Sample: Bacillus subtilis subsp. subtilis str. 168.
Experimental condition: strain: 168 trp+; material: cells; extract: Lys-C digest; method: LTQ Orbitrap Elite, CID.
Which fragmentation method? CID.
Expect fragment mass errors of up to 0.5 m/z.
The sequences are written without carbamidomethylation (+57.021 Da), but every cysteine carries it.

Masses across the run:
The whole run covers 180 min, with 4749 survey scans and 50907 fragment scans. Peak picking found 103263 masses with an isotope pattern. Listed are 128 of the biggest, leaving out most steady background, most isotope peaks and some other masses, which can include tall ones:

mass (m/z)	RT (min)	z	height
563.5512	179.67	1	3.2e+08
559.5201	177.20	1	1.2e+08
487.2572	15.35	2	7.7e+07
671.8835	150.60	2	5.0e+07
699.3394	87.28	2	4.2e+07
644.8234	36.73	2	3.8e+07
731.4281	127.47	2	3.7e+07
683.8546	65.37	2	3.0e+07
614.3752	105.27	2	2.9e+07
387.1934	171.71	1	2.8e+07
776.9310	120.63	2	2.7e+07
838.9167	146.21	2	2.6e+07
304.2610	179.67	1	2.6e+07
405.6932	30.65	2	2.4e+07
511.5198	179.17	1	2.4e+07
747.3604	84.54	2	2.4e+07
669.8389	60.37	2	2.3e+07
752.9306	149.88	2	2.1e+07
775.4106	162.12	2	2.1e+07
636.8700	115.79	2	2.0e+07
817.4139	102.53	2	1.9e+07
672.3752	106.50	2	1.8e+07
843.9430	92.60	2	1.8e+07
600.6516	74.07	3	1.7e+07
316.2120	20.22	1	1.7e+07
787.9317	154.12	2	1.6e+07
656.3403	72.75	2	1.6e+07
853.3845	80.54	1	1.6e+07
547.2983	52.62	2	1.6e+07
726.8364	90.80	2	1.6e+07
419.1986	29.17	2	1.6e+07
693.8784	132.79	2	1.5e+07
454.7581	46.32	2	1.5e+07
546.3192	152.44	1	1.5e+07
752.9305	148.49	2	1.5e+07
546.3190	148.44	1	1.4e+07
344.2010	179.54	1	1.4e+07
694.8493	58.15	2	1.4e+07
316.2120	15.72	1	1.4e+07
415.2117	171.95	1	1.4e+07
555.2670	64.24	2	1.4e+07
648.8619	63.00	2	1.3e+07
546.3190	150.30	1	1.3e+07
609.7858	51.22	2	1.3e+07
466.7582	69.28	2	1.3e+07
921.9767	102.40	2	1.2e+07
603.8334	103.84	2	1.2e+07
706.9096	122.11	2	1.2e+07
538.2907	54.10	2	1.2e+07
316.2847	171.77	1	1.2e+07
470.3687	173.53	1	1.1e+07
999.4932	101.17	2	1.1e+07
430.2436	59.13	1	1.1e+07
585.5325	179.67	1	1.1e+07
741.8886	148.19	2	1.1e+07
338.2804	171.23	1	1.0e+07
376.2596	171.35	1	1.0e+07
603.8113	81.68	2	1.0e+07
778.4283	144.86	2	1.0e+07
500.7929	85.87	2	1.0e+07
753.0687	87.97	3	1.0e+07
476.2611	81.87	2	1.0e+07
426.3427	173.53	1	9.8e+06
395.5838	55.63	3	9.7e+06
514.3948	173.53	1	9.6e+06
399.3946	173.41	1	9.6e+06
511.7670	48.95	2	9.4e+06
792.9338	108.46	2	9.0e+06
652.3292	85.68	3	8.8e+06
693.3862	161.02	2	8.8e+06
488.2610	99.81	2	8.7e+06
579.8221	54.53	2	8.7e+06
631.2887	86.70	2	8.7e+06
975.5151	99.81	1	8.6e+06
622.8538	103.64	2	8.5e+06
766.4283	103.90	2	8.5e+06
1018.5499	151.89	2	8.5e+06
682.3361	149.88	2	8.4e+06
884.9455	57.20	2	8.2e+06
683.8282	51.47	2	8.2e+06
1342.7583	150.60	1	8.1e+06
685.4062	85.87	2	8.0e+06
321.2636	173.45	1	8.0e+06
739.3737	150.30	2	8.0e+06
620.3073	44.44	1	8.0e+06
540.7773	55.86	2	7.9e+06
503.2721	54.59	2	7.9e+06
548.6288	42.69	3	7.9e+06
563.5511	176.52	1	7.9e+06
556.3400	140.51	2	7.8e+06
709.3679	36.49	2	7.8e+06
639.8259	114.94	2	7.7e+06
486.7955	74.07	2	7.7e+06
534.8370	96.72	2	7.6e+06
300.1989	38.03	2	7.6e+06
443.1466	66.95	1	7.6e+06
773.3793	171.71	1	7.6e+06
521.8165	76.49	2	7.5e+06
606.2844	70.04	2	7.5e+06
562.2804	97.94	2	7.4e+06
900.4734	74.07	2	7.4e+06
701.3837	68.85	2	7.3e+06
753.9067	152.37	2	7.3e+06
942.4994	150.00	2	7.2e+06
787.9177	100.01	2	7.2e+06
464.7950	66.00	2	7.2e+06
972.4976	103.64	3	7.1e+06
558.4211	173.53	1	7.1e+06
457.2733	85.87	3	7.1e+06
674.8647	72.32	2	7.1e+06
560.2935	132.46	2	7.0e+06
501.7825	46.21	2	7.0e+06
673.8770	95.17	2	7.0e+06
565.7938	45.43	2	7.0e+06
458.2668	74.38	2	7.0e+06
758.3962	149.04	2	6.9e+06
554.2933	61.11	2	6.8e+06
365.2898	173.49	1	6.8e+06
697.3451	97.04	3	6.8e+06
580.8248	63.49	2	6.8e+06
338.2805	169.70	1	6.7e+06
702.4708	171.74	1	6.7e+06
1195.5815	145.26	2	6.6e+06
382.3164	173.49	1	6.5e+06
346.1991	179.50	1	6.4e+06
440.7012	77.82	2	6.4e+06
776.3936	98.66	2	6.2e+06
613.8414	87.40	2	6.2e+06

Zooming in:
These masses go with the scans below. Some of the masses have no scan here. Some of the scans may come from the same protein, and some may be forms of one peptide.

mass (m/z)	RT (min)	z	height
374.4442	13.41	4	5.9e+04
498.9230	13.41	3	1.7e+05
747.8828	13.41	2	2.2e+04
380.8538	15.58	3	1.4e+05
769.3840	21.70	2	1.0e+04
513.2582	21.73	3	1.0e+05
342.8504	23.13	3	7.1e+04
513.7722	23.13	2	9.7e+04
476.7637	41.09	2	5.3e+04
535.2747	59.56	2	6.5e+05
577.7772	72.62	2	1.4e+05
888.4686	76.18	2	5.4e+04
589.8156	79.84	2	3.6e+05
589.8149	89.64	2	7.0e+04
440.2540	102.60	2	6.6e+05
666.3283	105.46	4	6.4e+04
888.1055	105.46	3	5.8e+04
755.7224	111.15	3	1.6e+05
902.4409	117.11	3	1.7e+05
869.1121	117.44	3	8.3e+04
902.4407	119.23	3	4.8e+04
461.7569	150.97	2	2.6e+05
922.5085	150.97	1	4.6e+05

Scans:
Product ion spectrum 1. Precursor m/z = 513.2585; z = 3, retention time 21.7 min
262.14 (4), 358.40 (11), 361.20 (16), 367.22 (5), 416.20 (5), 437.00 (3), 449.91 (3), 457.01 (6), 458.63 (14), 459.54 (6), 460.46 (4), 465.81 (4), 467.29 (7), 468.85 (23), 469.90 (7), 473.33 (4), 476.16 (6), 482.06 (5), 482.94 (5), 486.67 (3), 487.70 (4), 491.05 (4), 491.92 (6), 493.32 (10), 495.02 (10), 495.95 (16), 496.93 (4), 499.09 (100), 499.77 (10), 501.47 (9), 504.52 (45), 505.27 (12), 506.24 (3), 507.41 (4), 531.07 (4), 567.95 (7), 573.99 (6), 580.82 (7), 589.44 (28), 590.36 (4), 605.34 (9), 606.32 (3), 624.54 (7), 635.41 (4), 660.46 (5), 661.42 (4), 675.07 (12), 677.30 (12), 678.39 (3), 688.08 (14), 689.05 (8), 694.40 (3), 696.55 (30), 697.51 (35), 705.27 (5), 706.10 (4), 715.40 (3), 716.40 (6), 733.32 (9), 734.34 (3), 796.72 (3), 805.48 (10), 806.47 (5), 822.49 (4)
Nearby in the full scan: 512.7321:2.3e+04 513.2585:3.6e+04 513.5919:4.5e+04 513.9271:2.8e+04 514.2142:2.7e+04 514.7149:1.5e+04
Rank 1: (+43.01)-TGVRGYKQEDVDK [85%]
Ions assigned: y2 = 262.14, y6-18^2+ = 358.40, y3 = 361.20, y6^2+ = 367.22, b8^2+ = 467.29, y4 = 476.16, b10^2+ = 589.44, y5 = 605.34, y5 M+1 = 606.32, b6 = 677.30, b6 M+1 = 678.39, b12^2+ = 696.55, y12^2+ = 697.51, y6 = 733.32, y6 M+1 = 734.34, b7 = 805.48, b7 M+1 = 806.47

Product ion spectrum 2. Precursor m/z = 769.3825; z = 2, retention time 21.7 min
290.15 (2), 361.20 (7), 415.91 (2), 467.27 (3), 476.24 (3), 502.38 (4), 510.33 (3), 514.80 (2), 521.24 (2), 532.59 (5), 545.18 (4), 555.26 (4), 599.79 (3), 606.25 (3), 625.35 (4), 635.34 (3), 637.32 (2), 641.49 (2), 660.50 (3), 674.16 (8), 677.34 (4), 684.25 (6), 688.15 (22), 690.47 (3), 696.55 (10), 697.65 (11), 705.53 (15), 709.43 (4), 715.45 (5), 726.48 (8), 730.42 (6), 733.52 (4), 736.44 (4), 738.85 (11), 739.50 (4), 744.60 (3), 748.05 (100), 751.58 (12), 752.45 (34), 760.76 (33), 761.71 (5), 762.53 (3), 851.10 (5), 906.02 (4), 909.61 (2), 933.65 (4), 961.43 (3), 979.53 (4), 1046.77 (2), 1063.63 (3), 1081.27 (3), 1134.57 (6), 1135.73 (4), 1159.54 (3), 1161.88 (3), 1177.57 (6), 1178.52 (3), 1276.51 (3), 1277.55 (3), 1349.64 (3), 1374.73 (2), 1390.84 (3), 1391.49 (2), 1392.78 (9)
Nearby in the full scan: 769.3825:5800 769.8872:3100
Same neutral mass as scan 1, in a different charge state and at about the same time. Shared peaks include scan 1's b6, b12^2+, y3, y4 and y12^2+.
Rank 1: (+43.01)-TGVRGYKQEDVDK [85%]
Ions assigned: y3 = 361.20, y4 = 476.24, b6 = 677.34, b12^2+ = 696.55, y12^2+ = 697.65, y6-18 = 715.45, parent-18^2+ = 760.76, b8 = 933.65, y9-18 = 1063.63, b10-18 = 1159.54, b10 = 1177.57, b10 M+1 = 1178.52, b11 = 1276.51, b12-17 = 1374.73

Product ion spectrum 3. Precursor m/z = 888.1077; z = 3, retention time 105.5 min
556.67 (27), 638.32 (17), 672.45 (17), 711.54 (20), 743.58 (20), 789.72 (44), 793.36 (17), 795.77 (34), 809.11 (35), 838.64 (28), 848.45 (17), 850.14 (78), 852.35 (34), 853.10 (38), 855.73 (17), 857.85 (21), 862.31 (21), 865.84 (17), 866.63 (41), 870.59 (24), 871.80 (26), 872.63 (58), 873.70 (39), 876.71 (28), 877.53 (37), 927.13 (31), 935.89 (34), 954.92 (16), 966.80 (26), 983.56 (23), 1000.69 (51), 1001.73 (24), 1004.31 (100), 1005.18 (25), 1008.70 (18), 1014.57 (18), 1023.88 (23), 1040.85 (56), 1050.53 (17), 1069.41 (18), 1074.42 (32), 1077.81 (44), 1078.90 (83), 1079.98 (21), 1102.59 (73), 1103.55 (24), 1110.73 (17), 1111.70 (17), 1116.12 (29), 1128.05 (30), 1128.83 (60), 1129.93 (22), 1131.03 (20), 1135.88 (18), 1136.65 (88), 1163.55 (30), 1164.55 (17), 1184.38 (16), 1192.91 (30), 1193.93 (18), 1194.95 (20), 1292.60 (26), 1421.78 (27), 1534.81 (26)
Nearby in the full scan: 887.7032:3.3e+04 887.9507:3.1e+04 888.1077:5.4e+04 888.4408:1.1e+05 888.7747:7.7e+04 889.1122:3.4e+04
Rank 1: DYETFHQEIEELQQENLQLKK [99%]
Ions assigned: b11^2+ = 711.54, y6 = 743.58, b6 = 793.36, y19^3+ = 795.77, y20^3+ = 850.14, y14^2+ = 871.80, y7 = 872.63, y7 M+1 = 873.70, y15^2+ = 935.89, y8-17 = 983.56, y8 = 1000.69, y8 M+1 = 1001.73, y16^2+ = 1004.31, b16-18^2+ = 1008.70, b8 = 1050.53, b17^2+ = 1074.42, y17^2+ = 1077.81, y9-18 = 1110.73, y18^2+ = 1128.05, y9 = 1128.83, y9 M+1 = 1129.93, b9 = 1163.55, b9 M+1 = 1164.55, y19^2+ = 1192.91, b19^2+ = 1194.95, b10 = 1292.60, b11 = 1421.78, b12 = 1534.81

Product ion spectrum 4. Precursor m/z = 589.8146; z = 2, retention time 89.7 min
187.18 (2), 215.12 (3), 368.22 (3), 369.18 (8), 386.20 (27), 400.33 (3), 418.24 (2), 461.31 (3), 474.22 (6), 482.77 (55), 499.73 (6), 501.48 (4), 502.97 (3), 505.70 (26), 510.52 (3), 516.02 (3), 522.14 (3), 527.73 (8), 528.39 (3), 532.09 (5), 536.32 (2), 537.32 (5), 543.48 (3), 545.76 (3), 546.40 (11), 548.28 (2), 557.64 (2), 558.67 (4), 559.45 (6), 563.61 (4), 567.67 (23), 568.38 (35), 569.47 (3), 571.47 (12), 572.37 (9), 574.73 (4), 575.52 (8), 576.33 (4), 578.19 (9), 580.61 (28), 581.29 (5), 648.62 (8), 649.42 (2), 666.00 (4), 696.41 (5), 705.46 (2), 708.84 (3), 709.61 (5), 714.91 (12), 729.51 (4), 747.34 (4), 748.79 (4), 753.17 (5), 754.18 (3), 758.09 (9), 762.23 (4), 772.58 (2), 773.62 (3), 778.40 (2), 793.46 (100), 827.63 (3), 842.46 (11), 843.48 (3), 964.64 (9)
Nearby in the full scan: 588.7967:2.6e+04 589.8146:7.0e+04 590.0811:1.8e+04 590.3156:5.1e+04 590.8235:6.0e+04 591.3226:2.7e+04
Rank 1: DVK(+43.01)PFMSIAK [60%]; alternatively (+43.01)-DVKPFMSIAK [30%]
The fragments leave the site open.
Ions assigned for the first candidate: a2 = 187.18, b2 = 215.12, b3-18 = 368.22, b3-17 = 369.18, b3 = 386.20, y4-18 = 400.33, y4 = 418.24, y8^2+ = 482.77, parent-18^2+ = 580.61, y6 = 696.41, y7 = 793.46, y8 = 964.64

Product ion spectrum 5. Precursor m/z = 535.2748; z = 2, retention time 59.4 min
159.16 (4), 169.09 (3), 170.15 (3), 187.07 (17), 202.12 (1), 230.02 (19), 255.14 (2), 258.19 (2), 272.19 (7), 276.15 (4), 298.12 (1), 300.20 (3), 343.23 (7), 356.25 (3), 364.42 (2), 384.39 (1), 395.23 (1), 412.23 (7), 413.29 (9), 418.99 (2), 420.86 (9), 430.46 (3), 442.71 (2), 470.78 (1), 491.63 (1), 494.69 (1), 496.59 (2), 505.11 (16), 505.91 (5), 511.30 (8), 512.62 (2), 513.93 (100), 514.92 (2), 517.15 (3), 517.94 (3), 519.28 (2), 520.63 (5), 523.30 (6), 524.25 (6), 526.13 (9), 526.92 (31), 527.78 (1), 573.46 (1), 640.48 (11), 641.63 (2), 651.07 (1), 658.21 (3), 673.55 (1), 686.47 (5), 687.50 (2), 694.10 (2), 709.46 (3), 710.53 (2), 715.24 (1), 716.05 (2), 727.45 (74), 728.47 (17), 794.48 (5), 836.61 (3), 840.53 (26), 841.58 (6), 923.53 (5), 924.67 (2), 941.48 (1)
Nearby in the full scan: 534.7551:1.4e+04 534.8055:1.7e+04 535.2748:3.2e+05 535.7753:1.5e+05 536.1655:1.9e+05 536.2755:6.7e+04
Rank 1: (+43.01)-WISVQHEK [90%]
Ions assigned: Imm-W = 159.16, b1 = 230.02, y2-18 = 258.19, y2 = 276.15, b2 = 343.23, y6^2+ = 364.42, b3-18 = 412.23, y3 = 413.29, y7^2+ = 420.86, b4-18 = 511.30, y4-18 = 523.30, y4-17 = 524.25, parent-18^2+ = 526.13, y5 = 640.48, y5 M+1 = 641.63, y6-18 = 709.46, y6 = 727.45, y6 M+1 = 728.47, b6 = 794.48, y7 = 840.53, y7 M+1 = 841.58, b7 = 923.53, b7 M+1 = 924.67

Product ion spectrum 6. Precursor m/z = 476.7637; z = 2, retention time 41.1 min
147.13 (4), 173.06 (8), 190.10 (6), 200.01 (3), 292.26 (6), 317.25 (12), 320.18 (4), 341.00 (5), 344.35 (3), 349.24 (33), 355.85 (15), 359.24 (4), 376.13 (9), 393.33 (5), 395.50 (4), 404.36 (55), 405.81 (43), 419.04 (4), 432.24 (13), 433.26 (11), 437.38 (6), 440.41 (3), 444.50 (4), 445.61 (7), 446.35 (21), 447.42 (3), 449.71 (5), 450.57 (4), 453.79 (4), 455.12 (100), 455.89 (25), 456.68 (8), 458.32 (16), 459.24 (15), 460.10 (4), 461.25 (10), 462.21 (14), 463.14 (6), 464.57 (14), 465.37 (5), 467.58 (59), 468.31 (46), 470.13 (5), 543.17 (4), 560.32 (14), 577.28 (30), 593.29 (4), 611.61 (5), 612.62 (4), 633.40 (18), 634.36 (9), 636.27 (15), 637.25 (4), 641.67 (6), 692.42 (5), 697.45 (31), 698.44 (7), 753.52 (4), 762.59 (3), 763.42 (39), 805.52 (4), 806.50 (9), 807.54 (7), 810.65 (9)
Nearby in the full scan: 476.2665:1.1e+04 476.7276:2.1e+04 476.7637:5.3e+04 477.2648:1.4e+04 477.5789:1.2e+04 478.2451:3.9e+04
Rank 1: (+43.01)-VIHQDGIK [80%]
Ions assigned: y1 = 147.13, y3 = 317.25, y6^2+ = 349.24, b3 = 393.33, y7^2+ = 405.81, y4 = 432.24, parent-18^2+ = 467.58, y5 = 560.32, b5 = 636.27, b5 M+1 = 637.25, y6 = 697.45, y6 M+1 = 698.44, b7 = 806.50

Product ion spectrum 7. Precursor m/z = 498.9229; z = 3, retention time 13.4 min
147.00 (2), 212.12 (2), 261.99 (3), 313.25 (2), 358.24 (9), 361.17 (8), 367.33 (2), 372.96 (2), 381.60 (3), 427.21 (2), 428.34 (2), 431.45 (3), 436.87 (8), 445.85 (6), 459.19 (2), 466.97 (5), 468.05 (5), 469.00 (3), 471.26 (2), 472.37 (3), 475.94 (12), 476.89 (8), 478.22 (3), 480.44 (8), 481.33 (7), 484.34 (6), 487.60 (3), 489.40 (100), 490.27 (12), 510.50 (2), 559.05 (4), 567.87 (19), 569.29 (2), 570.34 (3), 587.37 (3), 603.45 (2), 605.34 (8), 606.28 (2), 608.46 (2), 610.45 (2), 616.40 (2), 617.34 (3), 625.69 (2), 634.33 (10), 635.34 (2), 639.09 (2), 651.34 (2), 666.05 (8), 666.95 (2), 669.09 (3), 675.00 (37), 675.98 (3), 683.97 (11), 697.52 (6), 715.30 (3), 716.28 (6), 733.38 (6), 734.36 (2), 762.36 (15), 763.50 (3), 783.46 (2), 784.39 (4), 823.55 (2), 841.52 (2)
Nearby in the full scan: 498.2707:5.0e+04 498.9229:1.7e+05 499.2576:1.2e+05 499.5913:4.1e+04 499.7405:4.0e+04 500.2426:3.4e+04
Against scan 2, this peptide measures about 43.00 Da lighter. The peaks in common include scan 2's y3, y4 and y12^2+. Moved by the same mass, divided by the ion's charge: scan 2's b6 to 634.33, b12^2+ to 675.00.
Rank 1: TGVRGYKQEDVDK [99%]
Ions assigned: y2 = 261.99, y6-18^2+ = 358.24, y3 = 361.17, y7^2+ = 431.45, b8^2+ = 445.85, y4 = 475.94, b10^2+ = 567.87, y5 = 605.34, y5 M+1 = 606.28, b6 = 634.33, b6 M+1 = 635.34, b12-18^2+ = 666.05, b12^2+ = 675.00, y12^2+ = 697.52, y6 = 733.38, y6 M+1 = 734.36, b7 = 762.36, b7 M+1 = 763.50

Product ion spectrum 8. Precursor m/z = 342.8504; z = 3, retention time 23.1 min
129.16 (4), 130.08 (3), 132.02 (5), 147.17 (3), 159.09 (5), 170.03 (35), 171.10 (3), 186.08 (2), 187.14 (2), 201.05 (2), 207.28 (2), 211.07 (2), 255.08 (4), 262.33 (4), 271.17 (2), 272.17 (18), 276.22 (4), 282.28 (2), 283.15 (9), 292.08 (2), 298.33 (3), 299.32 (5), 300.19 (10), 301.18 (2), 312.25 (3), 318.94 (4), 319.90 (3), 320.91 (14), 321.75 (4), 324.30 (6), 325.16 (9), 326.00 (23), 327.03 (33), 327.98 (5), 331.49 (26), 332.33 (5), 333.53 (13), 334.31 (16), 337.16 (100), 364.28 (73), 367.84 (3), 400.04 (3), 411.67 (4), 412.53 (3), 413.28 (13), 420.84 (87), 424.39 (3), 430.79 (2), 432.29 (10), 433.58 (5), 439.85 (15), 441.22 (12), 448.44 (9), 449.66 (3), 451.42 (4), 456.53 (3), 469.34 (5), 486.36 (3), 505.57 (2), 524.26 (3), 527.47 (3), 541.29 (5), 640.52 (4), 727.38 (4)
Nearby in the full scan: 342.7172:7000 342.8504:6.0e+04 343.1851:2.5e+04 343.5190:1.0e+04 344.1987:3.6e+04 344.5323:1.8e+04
Relative to scan 5, the neutral mass is about 43.01 Da lighter. The peaks in common include scan 5's y2, y3, y6, y6^2+ and y7^2+. Moved by the same mass: that scan's b2 to 300.19.
Rank 1: WISVQHEK [99%]
Ions assigned: y1 = 147.17, y4^2+ = 271.17, a2 = 272.17, y2 = 276.22, b2 = 300.19, y5^2+ = 320.91, parent-18^3+ = 337.16, y6^2+ = 364.28, y3 = 413.28, y7^2+ = 420.84, b4 = 486.36, y4 = 541.29, y6 = 727.38

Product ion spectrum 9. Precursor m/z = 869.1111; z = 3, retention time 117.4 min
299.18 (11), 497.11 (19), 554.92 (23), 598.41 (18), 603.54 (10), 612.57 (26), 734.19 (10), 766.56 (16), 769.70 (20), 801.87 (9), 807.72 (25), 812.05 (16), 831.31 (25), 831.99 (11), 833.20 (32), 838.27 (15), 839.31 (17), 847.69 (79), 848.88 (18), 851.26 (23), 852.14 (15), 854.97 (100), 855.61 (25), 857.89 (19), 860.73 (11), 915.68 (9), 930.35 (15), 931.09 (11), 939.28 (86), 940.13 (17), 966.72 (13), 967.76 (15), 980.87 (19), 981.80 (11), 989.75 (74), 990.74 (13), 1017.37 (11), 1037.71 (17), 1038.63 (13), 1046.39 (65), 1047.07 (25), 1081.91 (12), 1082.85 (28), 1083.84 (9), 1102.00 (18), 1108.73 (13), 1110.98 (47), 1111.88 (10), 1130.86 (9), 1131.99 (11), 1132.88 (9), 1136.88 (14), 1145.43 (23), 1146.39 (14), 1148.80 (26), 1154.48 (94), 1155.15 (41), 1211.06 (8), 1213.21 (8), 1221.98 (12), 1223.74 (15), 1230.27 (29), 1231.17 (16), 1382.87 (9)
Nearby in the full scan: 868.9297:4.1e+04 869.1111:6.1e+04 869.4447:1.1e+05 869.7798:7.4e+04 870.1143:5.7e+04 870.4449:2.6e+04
Rank 1: (+43.01)-AALSELTPDRLGDDAASNVRSLYK [75%]
Ions assigned: b3 = 299.18, y10^2+ = 554.92, y11^2+ = 612.57, y22^3+ = 807.72, y23^3+ = 831.31, y15^2+ = 833.20, b17-18^2+ = 854.97, y17^2+ = 939.28, y8 = 966.72, y18^2+ = 989.75, y9 = 1037.71, y9 M+1 = 1038.63, y19^2+ = 1046.39, y10 = 1108.73, y20^2+ = 1110.98, b22^2+ = 1148.80, y21^2+ = 1154.48, y22^2+ = 1211.06, y11 = 1223.74, b23^2+ = 1230.27, b13 = 1382.87

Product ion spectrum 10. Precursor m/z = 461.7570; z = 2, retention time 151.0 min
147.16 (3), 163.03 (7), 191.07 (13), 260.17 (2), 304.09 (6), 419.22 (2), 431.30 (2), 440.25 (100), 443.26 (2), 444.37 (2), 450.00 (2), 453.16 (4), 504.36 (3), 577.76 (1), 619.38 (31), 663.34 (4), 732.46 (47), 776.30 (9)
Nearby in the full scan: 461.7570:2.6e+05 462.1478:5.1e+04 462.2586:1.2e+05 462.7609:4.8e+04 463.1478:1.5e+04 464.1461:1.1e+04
Rank 1: (+43.01)-FLDMIIK [85%]
Ions assigned: y1 = 147.16, a1 = 163.03, b1 = 191.07, y2 = 260.17, b2 = 304.09, b3 = 419.22, y4 = 504.36, y5 = 619.38, b5 = 663.34, y6 = 732.46, b6 = 776.30

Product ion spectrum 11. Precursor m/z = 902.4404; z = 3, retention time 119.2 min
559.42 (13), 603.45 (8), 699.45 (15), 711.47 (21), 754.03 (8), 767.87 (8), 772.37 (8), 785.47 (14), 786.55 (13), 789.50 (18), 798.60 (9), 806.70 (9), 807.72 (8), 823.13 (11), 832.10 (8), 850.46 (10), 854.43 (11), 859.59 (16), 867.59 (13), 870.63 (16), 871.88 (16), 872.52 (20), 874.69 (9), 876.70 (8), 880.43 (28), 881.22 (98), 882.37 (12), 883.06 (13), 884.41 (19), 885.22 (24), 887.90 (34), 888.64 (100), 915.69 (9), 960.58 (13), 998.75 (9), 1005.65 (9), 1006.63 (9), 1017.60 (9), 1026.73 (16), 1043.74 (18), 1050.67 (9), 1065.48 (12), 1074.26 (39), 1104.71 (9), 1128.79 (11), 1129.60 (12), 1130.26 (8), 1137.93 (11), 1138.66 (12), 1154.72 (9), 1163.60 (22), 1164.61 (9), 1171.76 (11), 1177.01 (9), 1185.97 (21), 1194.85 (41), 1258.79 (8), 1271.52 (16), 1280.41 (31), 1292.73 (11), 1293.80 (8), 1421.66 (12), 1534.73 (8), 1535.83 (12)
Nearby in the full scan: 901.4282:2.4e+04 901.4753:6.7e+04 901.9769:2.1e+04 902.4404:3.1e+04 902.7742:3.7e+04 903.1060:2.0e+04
Relative to scan 3, the neutral mass is about 43.00 Da heavier. Shared peaks include scan 3's b8, b9, b10, b11, b11^2+, b12, b17^2+ and b19^2+. Moved by the same mass: that scan's y7 to 915.69, y8 to 1043.74, y9 to 1171.76.
Rank 1: DYETFHQEIEELQQENLQLK(+43.01)K [90%]
Ions assigned: y4 = 559.42, b11^2+ = 711.47, b12^2+ = 767.87, y12^2+ = 772.37, b13-18^2+ = 823.13, b13^2+ = 832.10, y7 = 915.69, b15^2+ = 960.58, b16^2+ = 1017.60, y8-17 = 1026.73, y8 = 1043.74, b8 = 1050.67, b17^2+ = 1074.26, y9-17 = 1154.72, b9 = 1163.60, b9 M+1 = 1164.61, y9 = 1171.76, b19^2+ = 1194.85, b20^2+ = 1280.41, b10 = 1292.73, b10 M+1 = 1293.80, b11 = 1421.66, b12 = 1534.73

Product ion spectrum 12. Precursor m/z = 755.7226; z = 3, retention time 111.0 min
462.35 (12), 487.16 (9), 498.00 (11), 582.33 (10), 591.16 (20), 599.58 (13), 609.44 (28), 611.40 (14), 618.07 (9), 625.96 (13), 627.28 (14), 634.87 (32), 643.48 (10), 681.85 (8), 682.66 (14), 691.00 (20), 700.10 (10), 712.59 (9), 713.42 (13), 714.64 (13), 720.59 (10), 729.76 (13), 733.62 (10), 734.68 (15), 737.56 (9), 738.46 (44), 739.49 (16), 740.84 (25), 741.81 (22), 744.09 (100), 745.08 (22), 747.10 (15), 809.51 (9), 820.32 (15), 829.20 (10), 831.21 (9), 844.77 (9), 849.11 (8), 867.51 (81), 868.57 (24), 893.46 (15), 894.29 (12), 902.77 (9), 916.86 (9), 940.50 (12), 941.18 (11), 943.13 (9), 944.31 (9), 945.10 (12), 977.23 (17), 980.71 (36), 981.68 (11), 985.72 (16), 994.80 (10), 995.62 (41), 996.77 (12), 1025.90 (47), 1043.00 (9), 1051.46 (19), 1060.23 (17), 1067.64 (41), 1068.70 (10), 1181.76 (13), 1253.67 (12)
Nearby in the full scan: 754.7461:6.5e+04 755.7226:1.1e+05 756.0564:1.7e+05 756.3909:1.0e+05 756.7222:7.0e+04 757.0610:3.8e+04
Rank 1: QSGLGRLNGEWSLEEFTTLK [99%]
Ions assigned: y4 = 462.35, b10-18^2+ = 498.00, b6-17 = 582.33, y5 = 609.44, b12^2+ = 643.48, b13^2+ = 700.10, y12^2+ = 720.59, y6 = 738.46, y6 M+1 = 739.49, b8-17 = 809.51, b15^2+ = 829.20, y7 = 867.51, y7 M+1 = 868.57, b16^2+ = 902.77, y16^2+ = 940.50, y8 = 980.71, y8 M+1 = 981.68, y18^2+ = 1025.90, b19^2+ or y19-18^2+ = 1060.23, y9 = 1067.64, y9 M+1 = 1068.70, y10 = 1253.67

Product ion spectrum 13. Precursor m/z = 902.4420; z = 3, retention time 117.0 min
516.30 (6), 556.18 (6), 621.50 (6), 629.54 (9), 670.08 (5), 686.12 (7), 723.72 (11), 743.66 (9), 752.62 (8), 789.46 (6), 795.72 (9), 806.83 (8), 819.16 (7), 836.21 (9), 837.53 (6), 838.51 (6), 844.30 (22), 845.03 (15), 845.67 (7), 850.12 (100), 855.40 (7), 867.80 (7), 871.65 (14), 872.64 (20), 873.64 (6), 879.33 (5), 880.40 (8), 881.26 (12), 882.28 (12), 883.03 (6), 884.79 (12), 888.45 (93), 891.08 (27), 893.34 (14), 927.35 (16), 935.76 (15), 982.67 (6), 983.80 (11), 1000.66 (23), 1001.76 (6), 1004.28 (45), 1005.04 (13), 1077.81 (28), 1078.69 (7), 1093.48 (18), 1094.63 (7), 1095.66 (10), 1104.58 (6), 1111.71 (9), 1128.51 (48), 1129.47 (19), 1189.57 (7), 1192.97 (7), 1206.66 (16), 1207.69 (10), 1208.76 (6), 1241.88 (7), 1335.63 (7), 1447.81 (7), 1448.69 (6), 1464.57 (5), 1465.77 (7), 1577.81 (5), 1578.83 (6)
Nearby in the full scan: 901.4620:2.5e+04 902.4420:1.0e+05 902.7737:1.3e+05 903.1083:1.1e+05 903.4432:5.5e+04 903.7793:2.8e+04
Against scan 3, this peptide measures about 43.00 Da heavier. The peaks in common include that scan's y8, y14^2+, y15^2+, y16^2+, y17^2+, y19^2+, y19^3+ and y20^3+. Shifted by that mass: that scan's b6 to 836.21, b8 to 1093.48, b9 to 1206.66, b10 to 1335.63, b11 to 1464.57.
Rank 1: (+43.01)-DYETFHQEIEELQQENLQLKK [75%]
Ions assigned: y4 = 516.30, y10^2+ = 621.50, y5 = 629.54, y11^2+ = 686.12, y6 = 743.66, y18^3+ = 752.62, b12^2+ = 789.46, y19^3+ = 795.72, b6 = 836.21, y20^3+ = 850.12, y14^2+ = 871.65, y7 = 872.64, y7 M+1 = 873.64, y15^2+ = 935.76, y8 = 1000.66, y8 M+1 = 1001.76, y16^2+ = 1004.28, y17^2+ = 1077.81, b8 = 1093.48, b8 M+1 = 1094.63, b17^2+ = 1095.66, y9-17 = 1111.71, y9 or y18^2+ = 1128.51, b9-17 = 1189.57, y19^2+ = 1192.97, b9 = 1206.66, b9 M+1 = 1207.69, y10 = 1241.88, b10 = 1335.63, b11 = 1464.57, b12 = 1577.81, b12 M+1 = 1578.83

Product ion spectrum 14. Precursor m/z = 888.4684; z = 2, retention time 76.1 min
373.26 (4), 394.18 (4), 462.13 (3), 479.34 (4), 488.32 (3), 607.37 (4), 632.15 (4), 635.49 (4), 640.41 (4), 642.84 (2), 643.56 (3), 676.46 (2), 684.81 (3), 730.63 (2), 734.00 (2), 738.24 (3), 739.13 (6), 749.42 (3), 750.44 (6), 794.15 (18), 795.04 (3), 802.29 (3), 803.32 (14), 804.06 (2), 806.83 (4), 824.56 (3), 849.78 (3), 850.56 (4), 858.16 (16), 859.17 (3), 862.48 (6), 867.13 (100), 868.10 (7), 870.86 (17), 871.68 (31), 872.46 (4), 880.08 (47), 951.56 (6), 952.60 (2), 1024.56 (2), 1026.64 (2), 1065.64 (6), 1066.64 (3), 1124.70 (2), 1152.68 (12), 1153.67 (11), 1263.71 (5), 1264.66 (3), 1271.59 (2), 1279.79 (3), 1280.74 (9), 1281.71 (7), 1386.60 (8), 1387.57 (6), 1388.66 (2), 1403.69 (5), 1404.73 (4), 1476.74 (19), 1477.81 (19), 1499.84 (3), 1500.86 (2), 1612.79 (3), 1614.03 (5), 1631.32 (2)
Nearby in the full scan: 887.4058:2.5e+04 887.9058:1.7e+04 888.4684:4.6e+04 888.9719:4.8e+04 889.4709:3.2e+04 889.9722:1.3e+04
Rank 1: (+43.01)-KQPVQSNTTNFDILK [75%]; alternatively K(+43.01)QPVQSNTTNFDILK [10%]
The fragments leave the site open.
Ions assigned for the first candidate: y3 = 373.26, b4-17 = 479.34, y4 = 488.32, b5-17 = 607.37, y5 = 635.49, y13^2+ = 739.13, y6 = 749.42, y14-18^2+ = 794.15, y14^2+ = 803.32, y7 = 850.56, y8 = 951.56, y8 M+1 = 952.60, y9 = 1065.64, y9 M+1 = 1066.64, y10 = 1152.68, y10 M+1 = 1153.67, y11-17 = 1263.71, y11-17 M+1 = 1264.66, b11-17 = 1271.59, y11 = 1280.74, y11 M+1 = 1281.71, b12-17 = 1386.60, b12-17 M+1 = 1387.57, b12 = 1403.69, b12 M+1 = 1404.73, y13 = 1476.74, y13 M+1 = 1477.81, b13-17 = 1499.84, b13-17 M+1 = 1500.86, b14-17 = 1612.79

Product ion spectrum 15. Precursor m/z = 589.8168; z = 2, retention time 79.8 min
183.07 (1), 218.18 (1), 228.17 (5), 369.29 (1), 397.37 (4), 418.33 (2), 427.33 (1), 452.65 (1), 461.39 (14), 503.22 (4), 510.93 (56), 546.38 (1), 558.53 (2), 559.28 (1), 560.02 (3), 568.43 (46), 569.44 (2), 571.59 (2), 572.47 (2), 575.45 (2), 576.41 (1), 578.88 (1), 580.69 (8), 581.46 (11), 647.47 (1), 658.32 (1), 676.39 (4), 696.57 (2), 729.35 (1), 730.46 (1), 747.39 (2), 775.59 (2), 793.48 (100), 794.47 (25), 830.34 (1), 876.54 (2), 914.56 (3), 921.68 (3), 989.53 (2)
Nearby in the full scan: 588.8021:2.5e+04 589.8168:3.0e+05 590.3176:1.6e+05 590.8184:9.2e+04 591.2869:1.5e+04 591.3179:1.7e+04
Rank 1: (+43.01)-DVKPFMSIAK [85%]
Ions assigned: y7^2+ = 397.37, y8^2+ = 461.39, y9^2+ = 510.93, y7-18 = 775.59, y7 = 793.48, y7 M+1 = 794.47, y8 = 921.68

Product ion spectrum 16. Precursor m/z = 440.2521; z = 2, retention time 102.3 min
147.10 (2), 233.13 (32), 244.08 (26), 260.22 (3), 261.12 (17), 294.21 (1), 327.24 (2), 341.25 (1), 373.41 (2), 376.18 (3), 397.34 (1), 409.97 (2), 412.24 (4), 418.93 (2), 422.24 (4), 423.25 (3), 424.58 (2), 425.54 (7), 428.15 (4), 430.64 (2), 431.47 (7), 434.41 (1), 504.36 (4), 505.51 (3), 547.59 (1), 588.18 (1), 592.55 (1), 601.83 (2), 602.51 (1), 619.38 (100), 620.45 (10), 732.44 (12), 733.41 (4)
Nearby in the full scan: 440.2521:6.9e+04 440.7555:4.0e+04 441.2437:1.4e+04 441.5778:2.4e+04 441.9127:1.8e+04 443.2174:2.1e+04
Compared with scan 10, this peptide measures about 43.01 Da lighter. Recurring here: scan 10's y1, y2, y4, y5 and y6. Moved by the same mass: that scan's b2 to 261.12, b3 to 376.18, b6 to 733.41.
Rank 1: FLDMIIK [95%]
Ions assigned: y1 = 147.10, a2 = 233.13, y2 = 260.22, b2 = 261.12, b3 = 376.18, parent-18^2+ = 431.47, y4 = 504.36, y5 = 619.38, y5 M+1 = 620.45, y6 = 732.44, b6 = 733.41

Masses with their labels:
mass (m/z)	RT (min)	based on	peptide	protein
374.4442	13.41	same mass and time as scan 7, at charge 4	TGVRGYKQEDVDK	gpsB
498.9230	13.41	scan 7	TGVRGYKQEDVDK	gpsB
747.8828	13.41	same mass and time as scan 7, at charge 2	TGVRGYKQEDVDK	gpsB
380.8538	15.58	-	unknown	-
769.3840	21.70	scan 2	(+43.01)-TGVRGYKQEDVDK	gpsB
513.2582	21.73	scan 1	(+43.01)-TGVRGYKQEDVDK	gpsB
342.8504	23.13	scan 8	WISVQHEK	yfmT
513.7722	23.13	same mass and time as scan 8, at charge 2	WISVQHEK	yfmT
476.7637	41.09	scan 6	(+43.01)-VIHQDGIK (uncertain)	kduI, if the peptide is right
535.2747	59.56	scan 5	(+43.01)-WISVQHEK	yfmT
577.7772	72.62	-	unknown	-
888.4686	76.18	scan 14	(+43.01)-KQPVQSNTTNFDILK (site uncertain)	gpsB
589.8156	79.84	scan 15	(+43.01)-DVKPFMSIAK	yfmT
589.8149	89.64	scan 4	DVK(+43.01)PFMSIAK (site uncertain)	yfmT
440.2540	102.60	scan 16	FLDMIIK	gpsB
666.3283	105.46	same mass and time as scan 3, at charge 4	DYETFHQEIEELQQENLQLKK	gpsB
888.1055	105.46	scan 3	DYETFHQEIEELQQENLQLKK	gpsB
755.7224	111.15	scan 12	QSGLGRLNGEWSLEEFTTLK	yfmT
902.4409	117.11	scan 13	(+43.01)-DYETFHQEIEELQQENLQLKK (uncertain)	gpsB, if the peptide is right
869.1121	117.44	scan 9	(+43.01)-AALSELTPDRLGDDAASNVRSLYK (uncertain)	kduI, if the peptide is right
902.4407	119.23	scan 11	DYETFHQEIEELQQENLQLK(+43.01)K	gpsB
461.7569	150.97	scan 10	(+43.01)-FLDMIIK	gpsB
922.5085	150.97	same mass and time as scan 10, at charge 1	(+43.01)-FLDMIIK	gpsB

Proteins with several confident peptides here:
- Scans 1, 2, 3, 7, 10, 11, 14 and 16: 4 peptides of Cell cycle protein GpsB (gpsB, P0CI74). These scans cover residues 20-60 and 68-82 of its 98 residues. Scan 13 may belong here too.
- Scans 4, 5, 8, 12 and 15: 3 peptides of Benzaldehyde dehydrogenase YfmT (yfmT, O06478). These scans cover residues 370-379 and 453-480 of its 485 residues.